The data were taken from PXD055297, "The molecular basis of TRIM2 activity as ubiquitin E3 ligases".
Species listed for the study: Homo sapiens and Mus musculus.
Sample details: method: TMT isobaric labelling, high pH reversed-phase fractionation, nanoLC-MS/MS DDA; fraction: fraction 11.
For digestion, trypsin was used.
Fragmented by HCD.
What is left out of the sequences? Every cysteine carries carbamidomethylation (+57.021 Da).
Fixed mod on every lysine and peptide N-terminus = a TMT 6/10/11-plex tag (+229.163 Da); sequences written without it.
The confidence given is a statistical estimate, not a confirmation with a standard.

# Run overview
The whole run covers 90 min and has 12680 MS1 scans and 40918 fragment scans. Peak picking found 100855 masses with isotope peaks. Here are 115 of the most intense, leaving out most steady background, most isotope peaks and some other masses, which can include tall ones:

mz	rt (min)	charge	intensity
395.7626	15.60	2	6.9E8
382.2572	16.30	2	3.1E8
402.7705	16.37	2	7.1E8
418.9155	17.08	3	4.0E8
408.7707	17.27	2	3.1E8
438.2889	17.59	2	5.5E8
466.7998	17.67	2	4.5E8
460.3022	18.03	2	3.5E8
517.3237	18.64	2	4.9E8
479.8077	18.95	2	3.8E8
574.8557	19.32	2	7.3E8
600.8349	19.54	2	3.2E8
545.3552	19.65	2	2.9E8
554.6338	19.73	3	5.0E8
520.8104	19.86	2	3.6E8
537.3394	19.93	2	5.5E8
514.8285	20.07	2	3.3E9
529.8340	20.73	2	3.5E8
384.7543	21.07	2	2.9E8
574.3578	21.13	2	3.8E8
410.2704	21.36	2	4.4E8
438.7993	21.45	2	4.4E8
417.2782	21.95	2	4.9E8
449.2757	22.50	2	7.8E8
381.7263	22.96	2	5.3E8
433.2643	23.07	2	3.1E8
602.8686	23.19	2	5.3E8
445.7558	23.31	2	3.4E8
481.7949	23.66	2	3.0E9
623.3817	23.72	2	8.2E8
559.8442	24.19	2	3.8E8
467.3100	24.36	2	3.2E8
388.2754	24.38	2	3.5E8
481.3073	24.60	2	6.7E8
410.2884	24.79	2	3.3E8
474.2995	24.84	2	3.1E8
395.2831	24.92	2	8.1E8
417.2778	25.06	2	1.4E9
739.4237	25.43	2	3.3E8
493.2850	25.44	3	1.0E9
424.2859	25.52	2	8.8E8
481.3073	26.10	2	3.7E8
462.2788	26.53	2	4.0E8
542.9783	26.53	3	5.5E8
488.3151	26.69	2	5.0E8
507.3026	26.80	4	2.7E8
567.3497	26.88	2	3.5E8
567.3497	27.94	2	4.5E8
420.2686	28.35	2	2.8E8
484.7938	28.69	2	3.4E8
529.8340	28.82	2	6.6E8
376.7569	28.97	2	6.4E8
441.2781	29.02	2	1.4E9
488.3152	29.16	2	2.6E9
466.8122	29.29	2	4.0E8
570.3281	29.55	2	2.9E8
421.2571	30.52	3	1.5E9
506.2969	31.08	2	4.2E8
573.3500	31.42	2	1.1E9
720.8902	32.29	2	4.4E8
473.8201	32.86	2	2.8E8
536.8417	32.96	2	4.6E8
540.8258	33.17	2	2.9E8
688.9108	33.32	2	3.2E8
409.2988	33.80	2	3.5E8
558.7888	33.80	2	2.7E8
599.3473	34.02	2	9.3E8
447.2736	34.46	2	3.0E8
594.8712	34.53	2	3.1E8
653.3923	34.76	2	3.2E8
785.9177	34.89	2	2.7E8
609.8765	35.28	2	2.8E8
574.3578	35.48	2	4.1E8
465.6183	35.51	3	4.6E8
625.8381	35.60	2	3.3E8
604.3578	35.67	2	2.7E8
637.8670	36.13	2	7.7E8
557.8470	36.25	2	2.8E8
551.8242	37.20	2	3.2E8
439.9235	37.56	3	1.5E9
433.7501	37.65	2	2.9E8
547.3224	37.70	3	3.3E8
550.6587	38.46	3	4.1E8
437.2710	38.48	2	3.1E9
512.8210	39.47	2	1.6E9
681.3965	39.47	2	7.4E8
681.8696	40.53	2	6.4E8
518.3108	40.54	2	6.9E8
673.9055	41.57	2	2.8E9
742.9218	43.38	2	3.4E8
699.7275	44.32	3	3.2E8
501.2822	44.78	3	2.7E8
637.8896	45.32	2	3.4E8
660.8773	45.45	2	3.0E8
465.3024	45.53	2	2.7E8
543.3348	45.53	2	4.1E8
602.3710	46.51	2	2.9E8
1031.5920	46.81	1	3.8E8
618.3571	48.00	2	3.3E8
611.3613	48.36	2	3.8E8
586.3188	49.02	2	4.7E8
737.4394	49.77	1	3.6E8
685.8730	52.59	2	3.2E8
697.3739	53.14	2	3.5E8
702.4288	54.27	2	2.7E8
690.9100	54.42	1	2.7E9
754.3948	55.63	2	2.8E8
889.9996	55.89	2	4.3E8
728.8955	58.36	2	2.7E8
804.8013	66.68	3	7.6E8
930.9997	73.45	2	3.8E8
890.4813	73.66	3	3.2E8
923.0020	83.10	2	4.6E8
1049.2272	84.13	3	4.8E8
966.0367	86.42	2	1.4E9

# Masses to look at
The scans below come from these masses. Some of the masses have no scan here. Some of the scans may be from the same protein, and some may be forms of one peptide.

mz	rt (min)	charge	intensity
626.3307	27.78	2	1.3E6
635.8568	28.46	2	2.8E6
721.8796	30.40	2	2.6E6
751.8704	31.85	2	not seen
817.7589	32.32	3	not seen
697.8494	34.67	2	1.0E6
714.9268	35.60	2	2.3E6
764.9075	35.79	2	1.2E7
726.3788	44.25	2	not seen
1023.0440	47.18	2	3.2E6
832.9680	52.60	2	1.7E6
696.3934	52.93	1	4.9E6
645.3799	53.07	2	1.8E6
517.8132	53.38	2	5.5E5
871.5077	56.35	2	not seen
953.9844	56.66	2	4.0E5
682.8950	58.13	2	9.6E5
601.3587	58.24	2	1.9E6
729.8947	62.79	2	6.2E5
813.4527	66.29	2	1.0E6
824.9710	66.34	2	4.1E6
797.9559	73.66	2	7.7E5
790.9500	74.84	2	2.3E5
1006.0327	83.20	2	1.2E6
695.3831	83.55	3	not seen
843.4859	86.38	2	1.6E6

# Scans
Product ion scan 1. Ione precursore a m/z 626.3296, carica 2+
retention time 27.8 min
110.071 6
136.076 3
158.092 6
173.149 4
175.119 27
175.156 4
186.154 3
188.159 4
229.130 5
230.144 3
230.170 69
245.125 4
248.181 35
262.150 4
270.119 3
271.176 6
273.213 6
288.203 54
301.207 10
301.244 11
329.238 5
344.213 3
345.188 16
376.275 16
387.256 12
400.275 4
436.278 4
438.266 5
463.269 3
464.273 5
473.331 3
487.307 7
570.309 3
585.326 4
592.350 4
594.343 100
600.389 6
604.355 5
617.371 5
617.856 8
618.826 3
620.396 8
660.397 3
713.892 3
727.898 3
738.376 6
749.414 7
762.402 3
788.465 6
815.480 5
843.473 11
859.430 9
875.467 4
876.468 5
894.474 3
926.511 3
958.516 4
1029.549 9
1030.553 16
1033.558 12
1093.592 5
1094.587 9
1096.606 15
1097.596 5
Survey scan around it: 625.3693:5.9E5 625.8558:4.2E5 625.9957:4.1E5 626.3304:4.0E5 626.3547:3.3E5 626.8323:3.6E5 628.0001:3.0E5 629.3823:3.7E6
Matched peaks: 158.092: y1-NH3 | 175.119: y1 | 230.170: cleaved tag | 245.125: y2-NH3 | 262.150: y2 | 301.244: a1 | 329.238: b1 | 345.188: y3-CH4SO | 400.275: b2 | 487.307: b3 | 600.389: b4 | 815.480: a6 | 843.473: b6 | 859.430: y8-CH4SO | 926.511: b7-CH4SO
Putative peptide: VASLQDM(ox)SR (confidence 90%)

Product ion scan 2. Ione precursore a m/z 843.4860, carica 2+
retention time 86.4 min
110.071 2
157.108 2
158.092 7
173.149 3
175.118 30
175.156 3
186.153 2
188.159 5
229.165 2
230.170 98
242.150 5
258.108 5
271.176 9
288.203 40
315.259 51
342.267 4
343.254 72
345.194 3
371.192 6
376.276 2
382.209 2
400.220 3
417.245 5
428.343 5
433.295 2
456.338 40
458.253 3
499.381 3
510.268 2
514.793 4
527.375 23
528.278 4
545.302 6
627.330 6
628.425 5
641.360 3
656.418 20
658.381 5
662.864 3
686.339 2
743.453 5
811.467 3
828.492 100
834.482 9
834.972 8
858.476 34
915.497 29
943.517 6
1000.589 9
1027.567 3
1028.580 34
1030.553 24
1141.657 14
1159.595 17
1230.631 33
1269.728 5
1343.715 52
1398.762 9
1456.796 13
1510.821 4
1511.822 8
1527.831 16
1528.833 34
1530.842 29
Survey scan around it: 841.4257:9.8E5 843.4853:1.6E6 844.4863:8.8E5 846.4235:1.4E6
Matched peaks: 157.108: y1-H2O | 158.092: y1-NH3 | 175.118: y1 | 230.170: cleaved tag | 242.150: int. LQ | 258.108: int. QE | 271.176: y2-NH3 | 288.203: y2 | 315.259: a1 | 343.254: b1 | 371.192: int. LQE | 400.220: y3-NH3 | 417.245: y3 | 428.343: a2 | 456.338: b2 | 499.381: a3 | 527.375: b3 | 528.278: y4-NH3 | 545.302: y4 | 628.425: a4 | 641.360: y5-NH3 | 656.418: b4 | 743.453: b5 | 811.467: y7-NH3 | 828.492: y7 | 834.482: parent-H2O(2+) | 834.972: parent-NH3(2+) | 858.476: b6 | 915.497: b7 | 943.517: y8 | 1000.589: a8 | 1028.580: b8 | 1030.553: y9 | 1141.657: b9 | 1159.595: y10 | 1230.631: y11 | 1269.728: b10 | 1343.715: y12 | 1398.762: b11
Putative peptide: ILAESDGLLQELR (confidence 99%)

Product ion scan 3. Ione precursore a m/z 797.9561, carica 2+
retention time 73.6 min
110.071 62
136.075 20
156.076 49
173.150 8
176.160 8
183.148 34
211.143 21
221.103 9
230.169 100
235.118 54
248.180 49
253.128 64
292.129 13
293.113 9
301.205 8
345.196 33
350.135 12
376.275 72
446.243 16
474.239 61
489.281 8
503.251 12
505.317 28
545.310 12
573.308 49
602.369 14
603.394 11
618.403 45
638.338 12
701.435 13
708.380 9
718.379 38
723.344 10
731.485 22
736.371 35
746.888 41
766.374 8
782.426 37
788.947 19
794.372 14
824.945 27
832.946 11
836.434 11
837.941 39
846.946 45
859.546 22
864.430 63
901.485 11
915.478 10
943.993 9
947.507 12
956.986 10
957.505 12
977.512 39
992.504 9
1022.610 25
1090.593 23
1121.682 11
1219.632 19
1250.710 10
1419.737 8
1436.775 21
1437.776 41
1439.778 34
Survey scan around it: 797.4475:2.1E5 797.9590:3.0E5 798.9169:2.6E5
Matched peaks: 136.075: imm(Y) | 230.169: cleaved tag | 345.196: b1 | 376.275: y1 | 446.243: a2 | 474.239: b2 | 505.317: y2 | 545.310: a3 | 573.308: b3 | 618.403: y3 | 708.380: a4 | 731.485: y4 | 736.371: b4 | 788.947: parent-H2O(2+) | 836.434: a5 | 859.546: y5 | 864.430: b5 | 977.512: b6 | 1022.610: y6 | 1090.593: b7 | 1121.682: y7 | 1219.632: b8 | 1250.710: y8
Putative peptide: DEVYQILEK (confidence 99%)

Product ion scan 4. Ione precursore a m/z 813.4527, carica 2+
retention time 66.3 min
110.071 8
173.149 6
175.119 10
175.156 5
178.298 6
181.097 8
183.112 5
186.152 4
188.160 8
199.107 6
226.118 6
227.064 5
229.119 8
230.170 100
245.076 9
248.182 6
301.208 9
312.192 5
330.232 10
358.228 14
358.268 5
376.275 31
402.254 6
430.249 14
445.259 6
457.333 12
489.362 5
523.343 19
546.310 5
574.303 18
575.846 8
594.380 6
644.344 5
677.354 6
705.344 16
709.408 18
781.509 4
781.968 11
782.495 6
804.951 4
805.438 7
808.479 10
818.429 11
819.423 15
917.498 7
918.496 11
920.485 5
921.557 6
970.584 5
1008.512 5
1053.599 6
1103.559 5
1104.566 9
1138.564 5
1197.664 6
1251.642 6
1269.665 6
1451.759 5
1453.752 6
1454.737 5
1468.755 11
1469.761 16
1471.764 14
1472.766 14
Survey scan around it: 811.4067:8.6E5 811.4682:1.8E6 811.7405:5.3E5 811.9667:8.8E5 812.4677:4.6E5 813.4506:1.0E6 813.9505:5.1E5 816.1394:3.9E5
Matched peaks: 230.170: cleaved tag | 330.232: a1 | 358.228: b1 | 358.268: y1-H2O | 376.275: y1 | 445.259: b2 | 523.343: y2 | 546.310: a3 | 574.303: b3 | 705.344: b4 | 709.408: y4 | 808.479: y5 | 818.429: b5 | 917.498: b6 | 921.557: y6 | 1103.559: b8 | 1251.642: y9-NH3
Putative peptide: QSEMLVGEFK (confidence 99%)

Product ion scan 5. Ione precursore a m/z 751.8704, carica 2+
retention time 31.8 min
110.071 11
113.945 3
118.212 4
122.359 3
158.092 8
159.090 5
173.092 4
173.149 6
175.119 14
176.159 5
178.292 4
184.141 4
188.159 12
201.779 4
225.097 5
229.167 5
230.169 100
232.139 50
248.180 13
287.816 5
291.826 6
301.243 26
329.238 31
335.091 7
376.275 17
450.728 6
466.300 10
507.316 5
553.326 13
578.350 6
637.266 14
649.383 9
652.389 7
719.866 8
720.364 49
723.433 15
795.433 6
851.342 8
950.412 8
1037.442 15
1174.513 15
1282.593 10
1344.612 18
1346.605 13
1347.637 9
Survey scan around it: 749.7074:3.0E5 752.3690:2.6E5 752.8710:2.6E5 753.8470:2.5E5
Matched peaks: 110.071: imm(H) | 158.092: y1-NH3 | 159.090: imm(W) | 175.119: y1 | 230.169: cleaved tag | 232.139: y2 | 301.243: a1 | 329.238: b1 | 466.300: b2 | 553.326: b3 | 652.389: b4 | 723.433: b5 | 851.342: y7 | 950.412: y8 | 1037.442: y9 | 1174.513: y10
Putative peptide: VHSVAWSCDGR (confidence 99%)

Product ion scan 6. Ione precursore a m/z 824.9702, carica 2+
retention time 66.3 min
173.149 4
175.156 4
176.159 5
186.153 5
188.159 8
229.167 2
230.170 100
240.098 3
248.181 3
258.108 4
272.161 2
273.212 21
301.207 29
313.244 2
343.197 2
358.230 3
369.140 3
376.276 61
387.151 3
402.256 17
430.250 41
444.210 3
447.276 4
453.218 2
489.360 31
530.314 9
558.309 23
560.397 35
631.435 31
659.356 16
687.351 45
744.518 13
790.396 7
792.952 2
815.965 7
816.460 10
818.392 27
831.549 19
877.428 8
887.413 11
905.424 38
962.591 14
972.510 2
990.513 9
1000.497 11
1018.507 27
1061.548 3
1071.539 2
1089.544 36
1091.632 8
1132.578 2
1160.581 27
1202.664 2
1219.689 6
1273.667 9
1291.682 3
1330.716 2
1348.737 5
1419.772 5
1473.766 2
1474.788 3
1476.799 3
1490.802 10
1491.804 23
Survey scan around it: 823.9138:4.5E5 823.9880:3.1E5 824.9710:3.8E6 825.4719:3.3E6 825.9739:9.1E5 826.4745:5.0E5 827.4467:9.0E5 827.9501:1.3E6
Matched peaks: 230.170: cleaved tag | 240.098: int. EQ-H2O | 258.108: int. EQ | 272.161: int. SLA | 273.212: a1 | 301.207: b1 | 343.197: int. SLAA | 369.140: int. EQE-H2O | 376.276: y1 | 387.151: int. EQE | 402.256: a2 | 430.250: b2 | 489.360: y2 | 530.314: a3 | 558.309: b3 | 560.397: y3 | 631.435: y4 | 659.356: a4 | 687.351: b4 | 744.518: y5 | 790.396: a5 | 815.965: parent-H2O(2+) | 816.460: parent-NH3(2+) | 818.392: b5 | 831.549: y6 | 877.428: a6 | 887.413: b6-H2O | 905.424: b6 | 962.591: y7 | 990.513: a7 | 1000.497: b7-H2O | 1018.507: b7 | 1061.548: a8 | 1071.539: b8-H2O | 1089.544: b8 | 1091.632: y8 | 1160.581: b9 | 1202.664: y9-NH3 | 1219.689: y9 | 1273.667: b10 | 1330.716: y10-H2O | 1348.737: y10
Putative peptide: AEQEMSLAALK (confidence 99%)

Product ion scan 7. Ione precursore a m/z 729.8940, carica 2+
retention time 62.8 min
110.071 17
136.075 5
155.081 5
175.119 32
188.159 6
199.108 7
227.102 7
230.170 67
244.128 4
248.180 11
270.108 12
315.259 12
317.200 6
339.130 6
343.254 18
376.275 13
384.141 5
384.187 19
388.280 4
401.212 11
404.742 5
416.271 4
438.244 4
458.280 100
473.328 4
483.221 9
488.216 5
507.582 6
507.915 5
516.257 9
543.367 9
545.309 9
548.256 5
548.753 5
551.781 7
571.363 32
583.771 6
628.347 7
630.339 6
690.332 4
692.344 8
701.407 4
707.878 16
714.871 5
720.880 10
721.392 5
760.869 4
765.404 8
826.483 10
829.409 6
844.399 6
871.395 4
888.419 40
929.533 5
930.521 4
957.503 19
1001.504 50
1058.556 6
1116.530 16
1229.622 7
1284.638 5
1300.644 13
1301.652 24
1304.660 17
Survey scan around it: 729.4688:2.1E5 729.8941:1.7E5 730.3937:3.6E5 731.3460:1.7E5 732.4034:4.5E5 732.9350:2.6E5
Matched peaks: 175.119: y1 | 199.108: int. PT | 227.102: int. PE | 230.170: cleaved tag | 315.259: a1 | 343.254: b1 | 384.187: y3-NH3 | 401.212: y3 | 458.280: b2 | 488.216: int. PTGMT | 543.367: a3 | 571.363: b3 | 720.880: parent-H2O(2+) | 826.483: b6 | 871.395: y8-NH3 | 888.419: y8 | 1001.504: y9 | 1116.530: y10
Putative peptide: LDIPTGMTPER (confidence 99%)

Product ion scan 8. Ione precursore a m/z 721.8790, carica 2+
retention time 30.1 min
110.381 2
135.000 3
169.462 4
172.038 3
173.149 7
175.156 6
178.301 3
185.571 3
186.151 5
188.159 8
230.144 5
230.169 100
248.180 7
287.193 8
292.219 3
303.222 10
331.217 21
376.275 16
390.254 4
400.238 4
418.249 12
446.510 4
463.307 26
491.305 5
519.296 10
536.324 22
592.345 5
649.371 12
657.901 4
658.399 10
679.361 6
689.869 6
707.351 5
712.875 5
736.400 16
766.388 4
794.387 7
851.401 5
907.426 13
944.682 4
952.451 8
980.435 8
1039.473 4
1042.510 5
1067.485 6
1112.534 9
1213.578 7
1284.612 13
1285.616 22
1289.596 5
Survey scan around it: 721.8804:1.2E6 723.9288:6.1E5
Matched peaks: 230.169: cleaved tag | 376.275: y1 | 463.307: y2 | 592.345: y3 | 649.371: y4 | 679.361: a4 | 707.351: b4 | 712.875: parent-H2O(2+) | 736.400: y5 | 766.388: a5 | 794.387: b5 | 851.401: b6 | 952.451: a7 | 980.435: b7 | 1067.485: b8
Putative peptide: DNTFSGESK (confidence 99%)

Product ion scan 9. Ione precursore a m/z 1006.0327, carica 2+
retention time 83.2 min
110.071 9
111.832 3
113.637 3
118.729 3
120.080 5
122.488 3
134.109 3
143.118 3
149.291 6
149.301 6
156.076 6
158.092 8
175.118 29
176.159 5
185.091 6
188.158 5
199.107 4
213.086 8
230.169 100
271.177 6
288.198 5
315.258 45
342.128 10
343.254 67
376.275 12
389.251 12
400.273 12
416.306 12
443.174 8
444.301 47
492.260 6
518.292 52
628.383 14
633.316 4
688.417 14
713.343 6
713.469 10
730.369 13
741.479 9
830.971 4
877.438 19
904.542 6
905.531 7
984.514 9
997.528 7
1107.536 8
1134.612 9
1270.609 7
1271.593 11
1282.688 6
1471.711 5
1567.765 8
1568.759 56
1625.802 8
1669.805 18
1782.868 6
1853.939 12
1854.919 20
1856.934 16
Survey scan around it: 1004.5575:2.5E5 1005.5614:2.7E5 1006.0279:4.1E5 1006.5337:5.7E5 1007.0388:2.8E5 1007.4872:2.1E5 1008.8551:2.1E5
Matched peaks: 120.080: imm(F) | 158.092: y1-NH3 | 175.118: y1 | 185.091: int. PS | 199.107: int. TP | 213.086: int. PD | 230.169: cleaved tag | 271.177: y2-NH3 | 288.198: y2 | 315.258: a1 | 342.128: int. PDE | 343.254: b1 | 389.251: y3 | 416.306: a2 | 443.174: int. PDET | 444.301: b2 | 518.292: y4 | 628.383: b4 | 633.316: y5 | 713.343: y6-NH3 | 713.469: a5 | 730.369: y6 | 741.479: b5 | 877.438: y7 | 904.542: b6 | 997.528: parent-NH3(2+) | 1107.536: y9 | 1134.612: b8 | 1270.609: y10 | 1567.765: y13
Putative peptide: LTPSIYTEFPDETLR (confidence 99%)

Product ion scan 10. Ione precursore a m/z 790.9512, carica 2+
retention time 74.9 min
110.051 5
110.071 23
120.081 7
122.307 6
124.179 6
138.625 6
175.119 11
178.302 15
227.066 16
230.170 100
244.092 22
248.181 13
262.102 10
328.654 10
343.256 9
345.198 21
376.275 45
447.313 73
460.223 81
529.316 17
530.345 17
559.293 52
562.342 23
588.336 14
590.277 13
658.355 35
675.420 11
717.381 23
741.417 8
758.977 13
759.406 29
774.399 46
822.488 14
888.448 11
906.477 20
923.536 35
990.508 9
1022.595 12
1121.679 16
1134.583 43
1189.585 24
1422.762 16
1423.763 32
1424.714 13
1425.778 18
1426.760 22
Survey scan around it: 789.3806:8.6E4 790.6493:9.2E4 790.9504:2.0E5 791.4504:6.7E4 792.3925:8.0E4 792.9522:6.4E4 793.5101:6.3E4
Matched peaks: 120.081: imm(F) | 230.170: cleaved tag | 345.198: b1 | 376.275: y1 | 447.313: y2 | 460.223: b2 | 559.293: b3 | 562.342: y3 | 658.355: b4 | 675.420: y4 | 759.406: b5 | 822.488: y5 | 906.477: b6 | 923.536: y6 | 1022.595: y7 | 1121.679: y8 | 1134.583: b8
Putative peptide: DDVVTFIDAK (confidence 99%)

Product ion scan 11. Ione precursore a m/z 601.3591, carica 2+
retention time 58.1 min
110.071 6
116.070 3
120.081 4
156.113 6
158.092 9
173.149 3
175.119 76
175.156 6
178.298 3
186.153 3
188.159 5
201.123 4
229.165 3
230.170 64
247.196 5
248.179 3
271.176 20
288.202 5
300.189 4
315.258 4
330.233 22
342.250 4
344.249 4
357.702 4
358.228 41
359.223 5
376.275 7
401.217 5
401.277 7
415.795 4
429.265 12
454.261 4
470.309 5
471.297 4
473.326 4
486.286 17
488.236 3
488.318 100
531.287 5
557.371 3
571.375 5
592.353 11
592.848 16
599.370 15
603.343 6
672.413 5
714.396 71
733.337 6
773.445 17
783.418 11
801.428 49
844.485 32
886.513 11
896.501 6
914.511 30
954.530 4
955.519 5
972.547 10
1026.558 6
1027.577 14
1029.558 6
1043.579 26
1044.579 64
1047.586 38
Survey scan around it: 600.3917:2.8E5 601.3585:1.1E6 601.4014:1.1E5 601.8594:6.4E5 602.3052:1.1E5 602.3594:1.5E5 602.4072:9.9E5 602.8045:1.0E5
Matched peaks: 158.092: y1-NH3 | 175.119: y1 | 201.123: int. SL | 230.170: cleaved tag | 271.176: y2-NH3 | 288.202: y2 | 330.233: a1 | 358.228: b1 | 429.265: b2 | 470.309: y4-H2O | 486.286: b3 | 488.318: y4 | 571.375: a4 | 592.353: parent-H2O(2+) | 592.848: parent-NH3(2+) | 599.370: b4 | 603.343: y5 | 714.396: b5 | 773.445: y7 | 783.418: b6-H2O | 801.428: b6 | 844.485: y8 | 886.513: a7 | 896.501: b7-H2O | 914.511: b7
Putative peptide: QAGIDSLLR (confidence 99%)

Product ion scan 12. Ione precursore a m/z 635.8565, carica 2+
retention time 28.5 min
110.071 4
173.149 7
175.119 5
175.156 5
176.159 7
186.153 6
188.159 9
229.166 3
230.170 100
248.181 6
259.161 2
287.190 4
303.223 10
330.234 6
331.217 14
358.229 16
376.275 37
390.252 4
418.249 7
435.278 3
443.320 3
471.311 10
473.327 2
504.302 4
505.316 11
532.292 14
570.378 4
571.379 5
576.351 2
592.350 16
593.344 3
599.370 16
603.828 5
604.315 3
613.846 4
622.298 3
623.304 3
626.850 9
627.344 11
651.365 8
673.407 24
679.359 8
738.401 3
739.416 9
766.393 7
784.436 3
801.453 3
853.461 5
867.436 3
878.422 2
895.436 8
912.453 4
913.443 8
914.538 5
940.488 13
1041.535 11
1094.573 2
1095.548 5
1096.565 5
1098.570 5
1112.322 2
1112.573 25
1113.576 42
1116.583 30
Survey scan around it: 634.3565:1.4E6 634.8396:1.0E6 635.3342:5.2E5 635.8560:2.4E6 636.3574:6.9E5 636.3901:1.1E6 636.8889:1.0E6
Matched peaks: 230.170: cleaved tag | 303.223: a1 | 331.217: b1 | 376.275: y1 | 390.252: a2 | 418.249: b2 | 504.302: a3 | 505.316: y2 | 532.292: b3 | 592.350: y3 | 626.850: parent-H2O(2+) | 627.344: parent-NH3(2+) | 651.365: a4 | 679.359: b4 | 738.401: a5 | 739.416: y4 | 766.393: b5 | 853.461: y5 | 867.436: a6 | 895.436: b6 | 940.488: y6
Putative peptide: TSNFSEK (confidence 99%)

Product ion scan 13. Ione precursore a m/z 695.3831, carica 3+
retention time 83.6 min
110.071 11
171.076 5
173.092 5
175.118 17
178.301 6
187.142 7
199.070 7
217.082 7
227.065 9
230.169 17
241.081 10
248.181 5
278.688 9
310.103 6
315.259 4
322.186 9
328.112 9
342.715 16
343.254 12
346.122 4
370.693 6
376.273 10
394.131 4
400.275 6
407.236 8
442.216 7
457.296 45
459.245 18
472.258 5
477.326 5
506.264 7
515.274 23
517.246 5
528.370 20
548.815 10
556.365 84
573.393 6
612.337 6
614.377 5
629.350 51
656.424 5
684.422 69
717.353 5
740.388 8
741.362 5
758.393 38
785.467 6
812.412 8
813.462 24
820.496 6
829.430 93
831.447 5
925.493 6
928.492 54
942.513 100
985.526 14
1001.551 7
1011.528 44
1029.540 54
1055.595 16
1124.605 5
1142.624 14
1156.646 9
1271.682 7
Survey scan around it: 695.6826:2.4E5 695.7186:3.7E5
Matched peaks: 110.071: imm(H) | 175.118: y1 | 199.070: int. DT-H2O | 217.082: int. DT | 230.169: cleaved tag | 315.259: a1 | 322.186: y2 | 328.112: int. Q(deam)DT-H2O | 343.254: b1 | 346.122: int. Q(deam)DT | 370.693: y6-H2O(2+) | 400.275: b2 | 442.216: y3-NH3 | 457.296: b3 | 459.245: y3 | 528.370: a4 | 556.365: b4 | 629.350: y5 | 656.424: a5 | 684.422: b5 | 740.388: y6-H2O | 741.362: y6-NH3 | 758.393: y6 | 785.467: a6 | 813.462: b6 | 829.430: y7 | 925.493: y8-NH3 | 928.492: b7 | 942.513: y8 | 1001.551: a8 | 1011.528: b8-H2O | 1029.540: b8 | 1055.595: y9 | 1124.605: b9-H2O | 1142.624: b9 | 1156.646: y10 | 1271.682: y11
Putative peptide: IGGVQQ(deam)DTILAEGLHFR (confidence 99%)

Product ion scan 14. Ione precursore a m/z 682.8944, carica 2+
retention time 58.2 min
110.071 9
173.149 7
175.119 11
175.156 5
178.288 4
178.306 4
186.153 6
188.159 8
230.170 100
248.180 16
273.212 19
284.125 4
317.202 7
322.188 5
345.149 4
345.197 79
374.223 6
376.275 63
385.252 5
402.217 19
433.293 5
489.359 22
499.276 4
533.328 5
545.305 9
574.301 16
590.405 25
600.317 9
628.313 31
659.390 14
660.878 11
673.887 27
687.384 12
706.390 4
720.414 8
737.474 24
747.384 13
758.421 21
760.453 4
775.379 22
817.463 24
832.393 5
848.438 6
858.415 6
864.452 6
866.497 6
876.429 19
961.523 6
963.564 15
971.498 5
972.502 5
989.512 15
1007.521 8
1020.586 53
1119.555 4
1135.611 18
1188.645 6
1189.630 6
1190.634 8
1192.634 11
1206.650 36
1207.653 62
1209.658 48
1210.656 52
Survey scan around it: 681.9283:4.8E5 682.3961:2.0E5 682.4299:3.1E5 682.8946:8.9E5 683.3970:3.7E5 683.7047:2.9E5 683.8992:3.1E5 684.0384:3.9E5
Matched peaks: 230.170: cleaved tag | 284.125: int. GPE | 317.202: a1 | 345.197: b1 | 374.223: a2 | 376.275: y1 | 402.217: b2 | 489.359: y2 | 590.405: y3 | 600.317: a4 | 628.313: b4 | 673.887: parent-H2O(2+) | 737.474: y4 | 747.384: a5 | 775.379: b5 | 848.438: a6 | 858.415: b6-H2O | 876.429: b6 | 961.523: a7 | 963.564: y6 | 971.498: b7-H2O | 972.502: b7-H2O isotope | 989.512: b7 | 1020.586: y7
Putative peptide: DGPEFTLK (confidence 99%)
Further peaks fit a co-eluting peptide: AASDIAMTELPPTHPIR [z=3] - 175.119: y1 | 385.252: y3 | 574.301: b4 | 687.384: b5 | 720.414: y6 | 758.421: b6 | 817.463: y7 | 1119.555: b9

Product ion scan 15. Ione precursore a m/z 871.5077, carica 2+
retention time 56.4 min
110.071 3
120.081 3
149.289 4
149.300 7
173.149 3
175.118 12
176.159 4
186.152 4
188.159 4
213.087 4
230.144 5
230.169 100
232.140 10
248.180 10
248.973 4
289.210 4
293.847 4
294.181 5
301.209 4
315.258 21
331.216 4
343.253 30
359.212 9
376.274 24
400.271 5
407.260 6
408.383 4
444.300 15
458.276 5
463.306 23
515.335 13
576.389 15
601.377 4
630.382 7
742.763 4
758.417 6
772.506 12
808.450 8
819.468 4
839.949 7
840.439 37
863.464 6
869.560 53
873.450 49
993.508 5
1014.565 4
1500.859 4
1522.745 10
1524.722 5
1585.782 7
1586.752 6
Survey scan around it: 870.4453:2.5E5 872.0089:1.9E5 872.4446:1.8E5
Matched peaks: 213.087: int. DP | 230.169: cleaved tag | 294.181: int. PPV | 315.258: a1 | 343.253: b1 | 376.274: y1 | 444.300: b2 | 463.306: y2 | 515.335: b3 | 576.389: y3 | 758.417: b5 | 772.506: y5 | 869.560: y6 | 873.450: b6
Putative peptide: ITANEDPPVISK (confidence 99%)

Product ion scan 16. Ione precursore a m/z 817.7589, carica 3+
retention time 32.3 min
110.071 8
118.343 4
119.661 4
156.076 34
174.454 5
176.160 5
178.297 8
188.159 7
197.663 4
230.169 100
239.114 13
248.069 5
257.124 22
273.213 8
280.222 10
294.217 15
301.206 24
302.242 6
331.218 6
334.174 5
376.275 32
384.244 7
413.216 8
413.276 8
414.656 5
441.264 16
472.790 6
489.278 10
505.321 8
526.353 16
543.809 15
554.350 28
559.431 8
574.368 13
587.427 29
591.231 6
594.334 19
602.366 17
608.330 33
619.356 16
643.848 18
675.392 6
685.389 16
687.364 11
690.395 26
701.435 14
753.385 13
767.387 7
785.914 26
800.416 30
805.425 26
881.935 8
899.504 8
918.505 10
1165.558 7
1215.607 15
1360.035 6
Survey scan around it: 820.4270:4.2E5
Matched peaks: 230.169: cleaved tag | 294.217: b1(2+) | 376.275: y1 | 505.321: y2 | 543.809: b5(2+) | 559.431: a1 | 587.427: b1 | 608.330: b6(2+) | 619.356: y3 | 643.848: b7(2+) | 687.364: b8(2+) | 690.395: y4 | 767.387: b9(2+) | 805.425: y5 | 918.505: y6 | 1165.558: y8
Putative peptide: KPCQNEASCIDANEK (confidence 99%)

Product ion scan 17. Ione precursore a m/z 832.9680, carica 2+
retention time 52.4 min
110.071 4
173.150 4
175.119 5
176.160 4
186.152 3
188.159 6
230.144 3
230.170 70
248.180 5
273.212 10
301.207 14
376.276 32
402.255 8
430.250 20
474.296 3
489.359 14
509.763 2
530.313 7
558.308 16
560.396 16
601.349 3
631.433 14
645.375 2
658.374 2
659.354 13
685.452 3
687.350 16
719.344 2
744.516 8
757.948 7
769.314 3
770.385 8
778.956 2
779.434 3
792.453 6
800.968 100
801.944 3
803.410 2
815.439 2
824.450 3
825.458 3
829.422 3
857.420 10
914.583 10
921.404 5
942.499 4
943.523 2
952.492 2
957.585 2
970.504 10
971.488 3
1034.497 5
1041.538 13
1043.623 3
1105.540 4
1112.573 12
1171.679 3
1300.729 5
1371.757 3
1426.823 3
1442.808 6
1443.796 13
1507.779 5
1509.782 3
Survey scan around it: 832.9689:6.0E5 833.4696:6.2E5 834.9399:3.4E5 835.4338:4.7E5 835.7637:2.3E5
Against scan 6, this peptide measures about 16.00 Da heavier. Recurring here: scan 6's b2, b3, b4, y1, y2, y3, y4 and y5. Moved by the same mass: that scan's b7 to 1034.497, b8 to 1105.540.
Matched peaks: 230.170: cleaved tag | 273.212: a1 | 301.207: b1 | 376.276: y1 | 402.255: a2 | 430.250: b2 | 489.359: y2 | 530.313: a3 | 558.308: b3 | 560.396: y3 | 631.433: y4 | 659.354: a4 | 687.350: b4 | 744.516: y5 | 770.385: b5-CH4SO | 800.968: parent-CH4SO(2+) | 824.450: parent-NH3(2+) | 857.420: b6-CH4SO | 914.583: y7-CH4SO | 970.504: b7-CH4SO | 1034.497: b7 | 1041.538: b8-CH4SO | 1043.623: y8-CH4SO | 1105.540: b8 | 1112.573: b9-CH4SO | 1171.679: y9-CH4SO | 1300.729: y10-CH4SO
Putative peptide: AEQEM(ox)SLAALK (confidence 99%)

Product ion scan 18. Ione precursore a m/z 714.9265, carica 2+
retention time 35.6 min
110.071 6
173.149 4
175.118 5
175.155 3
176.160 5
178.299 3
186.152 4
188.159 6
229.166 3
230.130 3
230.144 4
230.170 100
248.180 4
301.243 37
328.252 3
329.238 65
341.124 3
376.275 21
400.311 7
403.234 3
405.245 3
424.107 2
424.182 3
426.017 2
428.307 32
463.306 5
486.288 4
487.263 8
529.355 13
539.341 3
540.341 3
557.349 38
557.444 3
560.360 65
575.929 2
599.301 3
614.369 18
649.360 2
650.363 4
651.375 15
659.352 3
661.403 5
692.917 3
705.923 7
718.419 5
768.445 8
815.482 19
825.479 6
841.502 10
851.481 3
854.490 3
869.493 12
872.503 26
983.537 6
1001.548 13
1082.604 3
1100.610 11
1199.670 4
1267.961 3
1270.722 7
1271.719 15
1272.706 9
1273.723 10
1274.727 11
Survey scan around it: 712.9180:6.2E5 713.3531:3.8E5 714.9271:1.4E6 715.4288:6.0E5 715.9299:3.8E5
Matched peaks: 230.170: cleaved tag | 301.243: a1 | 329.238: b1 | 376.275: y1 | 400.311: a2 | 428.307: b2 | 463.306: y2 | 529.355: a3 | 539.341: b3-H2O | 557.349: b3 | 560.360: y3 | 614.369: b4 | 661.403: y4 | 705.923: parent-H2O(2+) | 768.445: b6 | 815.482: y6 | 841.502: a7 | 851.481: b7-H2O | 854.490: y7-H2O | 869.493: b7 | 872.503: y7 | 983.537: y8-H2O | 1001.548: y8 | 1082.604: y9-H2O | 1100.610: y9
Putative peptide: VVEGPGTPSK (confidence 99%)

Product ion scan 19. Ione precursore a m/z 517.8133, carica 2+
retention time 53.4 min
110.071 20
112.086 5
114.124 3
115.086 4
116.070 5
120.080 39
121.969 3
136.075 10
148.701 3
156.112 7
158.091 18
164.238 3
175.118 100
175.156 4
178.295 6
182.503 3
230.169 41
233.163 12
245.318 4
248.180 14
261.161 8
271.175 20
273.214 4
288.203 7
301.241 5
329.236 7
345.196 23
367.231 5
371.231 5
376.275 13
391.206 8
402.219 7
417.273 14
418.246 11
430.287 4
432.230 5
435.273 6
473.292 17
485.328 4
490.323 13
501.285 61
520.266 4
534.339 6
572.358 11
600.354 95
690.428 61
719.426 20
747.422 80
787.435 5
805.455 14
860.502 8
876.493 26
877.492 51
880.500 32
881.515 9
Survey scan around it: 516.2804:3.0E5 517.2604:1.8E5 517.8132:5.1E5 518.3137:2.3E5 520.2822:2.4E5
Matched peaks: 112.086: imm(R-NH3) | 120.080: imm(F) | 158.091: y1-NH3 | 175.118: y1 | 230.169: cleaved tag | 233.163: int. FI-CO | 261.161: int. FI | 271.175: y2-NH3 | 288.203: y2 | 345.196: b1 | 402.219: b2 | 418.246: y3-NH3 | 435.273: y3 | 473.292: a3 | 501.285: b3 | 534.339: y4 | 572.358: a4 | 600.354: b4 | 690.428: y6 | 719.426: a5 | 747.422: b5 | 860.502: b6
Putative peptide: DGVVFIR (confidence 99%)

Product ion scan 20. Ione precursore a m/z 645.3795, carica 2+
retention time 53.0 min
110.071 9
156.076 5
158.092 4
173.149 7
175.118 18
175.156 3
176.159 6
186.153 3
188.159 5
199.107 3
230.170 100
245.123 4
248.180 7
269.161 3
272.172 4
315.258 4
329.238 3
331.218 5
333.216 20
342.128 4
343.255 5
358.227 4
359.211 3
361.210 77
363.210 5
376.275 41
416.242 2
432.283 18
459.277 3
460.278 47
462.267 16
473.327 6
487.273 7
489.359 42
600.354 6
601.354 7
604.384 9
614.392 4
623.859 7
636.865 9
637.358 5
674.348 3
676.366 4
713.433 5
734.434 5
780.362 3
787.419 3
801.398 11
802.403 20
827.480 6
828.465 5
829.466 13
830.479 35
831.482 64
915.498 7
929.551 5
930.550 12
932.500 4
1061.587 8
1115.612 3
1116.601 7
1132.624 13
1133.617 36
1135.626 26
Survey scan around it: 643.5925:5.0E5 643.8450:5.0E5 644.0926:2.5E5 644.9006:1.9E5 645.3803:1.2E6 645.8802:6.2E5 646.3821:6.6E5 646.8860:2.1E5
Matched peaks: 230.170: cleaved tag | 333.216: a1 | 342.128: int. PED | 361.210: b1 | 376.275: y1 | 432.283: a2 | 460.278: b2 | 489.359: y2 | 604.384: y3 | 636.865: parent-NH3(2+) | 801.398: b5 | 830.479: y5 | 929.551: y6
Putative peptide: MVPEDIK (confidence 65%)

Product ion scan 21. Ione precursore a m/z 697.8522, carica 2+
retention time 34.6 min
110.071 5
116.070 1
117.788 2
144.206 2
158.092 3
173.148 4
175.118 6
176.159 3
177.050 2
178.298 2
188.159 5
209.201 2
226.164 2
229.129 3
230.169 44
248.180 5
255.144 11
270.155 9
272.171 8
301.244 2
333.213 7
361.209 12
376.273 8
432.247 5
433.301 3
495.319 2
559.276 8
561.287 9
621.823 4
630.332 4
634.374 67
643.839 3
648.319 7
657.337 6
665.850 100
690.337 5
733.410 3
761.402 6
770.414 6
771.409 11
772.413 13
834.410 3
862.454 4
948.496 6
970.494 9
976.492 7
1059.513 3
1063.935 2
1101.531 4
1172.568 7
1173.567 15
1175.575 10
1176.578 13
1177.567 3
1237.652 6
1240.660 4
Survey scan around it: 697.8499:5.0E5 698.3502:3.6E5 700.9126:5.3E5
Matched peaks: 158.092: y1-NH3 | 175.118: y1 | 230.169: cleaved tag | 255.144: y2-NH3 | 272.171: y2 | 333.213: a1 | 361.209: b1 | 432.247: b2 | 561.287: b3 | 648.319: b4 | 665.850: parent-CH4SO(2+) | 733.410: a5 | 761.402: b5 | 770.414: y7-CH4SO | 834.410: y7 | 862.454: b6 | 948.496: a7 | 970.494: y9-CH4SO | 976.492: b7
Putative peptide: MAESLTNM(ox)PR (confidence 99%)

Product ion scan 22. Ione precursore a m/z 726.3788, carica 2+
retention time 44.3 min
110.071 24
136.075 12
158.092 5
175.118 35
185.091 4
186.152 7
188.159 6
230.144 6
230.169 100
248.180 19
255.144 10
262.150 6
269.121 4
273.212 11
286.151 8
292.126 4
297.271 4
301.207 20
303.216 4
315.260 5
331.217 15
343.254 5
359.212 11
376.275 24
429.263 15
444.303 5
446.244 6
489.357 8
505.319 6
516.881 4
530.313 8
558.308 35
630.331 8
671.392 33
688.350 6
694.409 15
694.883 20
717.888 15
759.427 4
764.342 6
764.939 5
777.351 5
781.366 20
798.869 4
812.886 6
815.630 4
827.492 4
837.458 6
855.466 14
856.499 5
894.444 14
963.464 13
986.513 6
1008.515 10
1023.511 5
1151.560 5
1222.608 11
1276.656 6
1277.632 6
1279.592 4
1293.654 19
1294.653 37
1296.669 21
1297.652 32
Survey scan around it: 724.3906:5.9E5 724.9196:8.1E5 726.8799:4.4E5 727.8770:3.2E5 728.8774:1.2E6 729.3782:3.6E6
Matched peaks: 136.075: imm(Y) | 158.092: y1-NH3 | 175.118: y1 | 230.169: cleaved tag | 273.212: a1 | 286.151: y2-NH3 | 301.207: b1 | 429.263: b2 | 530.313: a3 | 558.308: b3 | 671.392: b4 | 764.342: y6-NH3 | 781.366: y6 | 837.458: b6-H2O | 855.466: b6 | 894.444: y7 | 986.513: b7 | 1151.560: y9 | 1277.632: b9
Putative peptide: AQELPSMYQR (confidence 99%)

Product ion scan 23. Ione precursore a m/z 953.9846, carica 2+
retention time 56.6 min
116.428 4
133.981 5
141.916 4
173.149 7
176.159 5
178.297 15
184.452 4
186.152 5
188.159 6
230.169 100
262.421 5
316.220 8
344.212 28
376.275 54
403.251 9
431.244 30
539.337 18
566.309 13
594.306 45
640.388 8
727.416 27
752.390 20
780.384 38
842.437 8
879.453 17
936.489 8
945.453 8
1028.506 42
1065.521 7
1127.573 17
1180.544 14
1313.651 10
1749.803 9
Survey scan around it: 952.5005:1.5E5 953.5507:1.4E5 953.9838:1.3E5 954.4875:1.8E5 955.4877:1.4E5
Matched peaks: 230.169: cleaved tag | 316.220: a1 | 344.212: b1 | 376.275: y1 | 403.251: a2 | 431.244: b2 | 539.337: y2 | 566.309: a3 | 594.306: b3 | 640.388: y3 | 727.416: y4 | 752.390: a4 | 780.384: b4 | 842.437: y5 | 879.453: b5 | 1028.506: y7 | 1065.521: b7 | 1127.573: y8 | 1180.544: b8 | 1313.651: y9
Putative peptide: NSYWVGEDSTYK (confidence 99%)

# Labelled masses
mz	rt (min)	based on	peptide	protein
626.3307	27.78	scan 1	VASLQDM(ox)SR	Syne1
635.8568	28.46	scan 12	TSNFSEK	Ifnar1
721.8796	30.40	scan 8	DNTFSGESK	Cep350
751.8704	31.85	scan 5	VHSVAWSCDGR	Thoc3
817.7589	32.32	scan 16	KPCQNEASCIDANEK	Dner
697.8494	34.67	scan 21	MAESLTNM(ox)PR	Dner
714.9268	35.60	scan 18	VVEGPGTPSK	Dse
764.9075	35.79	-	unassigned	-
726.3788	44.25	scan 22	AQELPSMYQR	Phb2
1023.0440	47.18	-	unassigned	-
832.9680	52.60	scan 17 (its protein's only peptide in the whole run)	AEQEM(ox)SLAALK	Dcp1a (rests on one peptide)
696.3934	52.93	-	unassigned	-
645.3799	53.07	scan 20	MVPEDIK (uncertain)	Mov10, if the peptide is right
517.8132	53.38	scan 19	DGVVFIR	Dse
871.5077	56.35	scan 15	ITANEDPPVISK	Cep350
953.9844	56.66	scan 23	NSYWVGEDSTYK	Rpl15
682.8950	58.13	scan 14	DGPEFTLK	Ifnar1
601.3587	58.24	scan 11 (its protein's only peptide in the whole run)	QAGIDSLLR	Trappc4 (rests on one peptide)
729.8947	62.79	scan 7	LDIPTGMTPER	Kif11
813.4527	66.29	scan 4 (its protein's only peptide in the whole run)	QSEMLVGEFK	Uaca (rests on one peptide)
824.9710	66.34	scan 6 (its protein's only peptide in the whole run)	AEQEMSLAALK	Dcp1a (rests on one peptide)
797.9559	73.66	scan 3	DEVYQILEK	Kif11
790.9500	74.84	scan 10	DDVVTFIDAK	Thoc3
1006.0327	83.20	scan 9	LTPSIYTEFPDETLR	Ints3
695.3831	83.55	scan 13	IGGVQQ(deam)DTILAEGLHFR	Phb2
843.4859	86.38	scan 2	ILAESDGLLQELR	Kif11

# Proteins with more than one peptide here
- Scans 2, 3 and 7: 3 peptides of Kinesin-like protein KIF11 (Kif11, Q6P9P6). These scans cover residues 207-215, 771-783 and 918-928 of its 1052 residues.
- Scans 5 and 10: 2 peptides of THO complex subunit 3 (Thoc3, Q8VE80). These scans cover residues 58-68 and 162-171 of its 351 residues.
- Scans 8 and 15: 2 peptides of Centrosome-associated protein 350 (Cep350, E9Q309). These scans cover residues 572-583 and 2669-2677 of its 3095 residues.
- Scans 12 and 14: 2 peptides of Interferon alpha/beta receptor 1 (Ifnar1, P33896). These scans cover residues 381-388 and 411-417 of its 590 residues.
- Scans 13 and 22: 2 peptides of Prohibitin-2 (Phb2, O35129). These scans cover residues 55-71 and 114-123 of its 299 residues.
- Scans 16 and 21: 2 peptides of Delta and Notch-like epidermal growth factor-related receptor (Dner, Q8JZM4). These scans cover residues 356-370 and 627-636 of its 737 residues.
- Scans 18 and 19: 2 peptides of Dermatan-sulfate epimerase (Dse, Q8BLI4). These scans cover residues 351-360 and 532-538 of its 958 residues.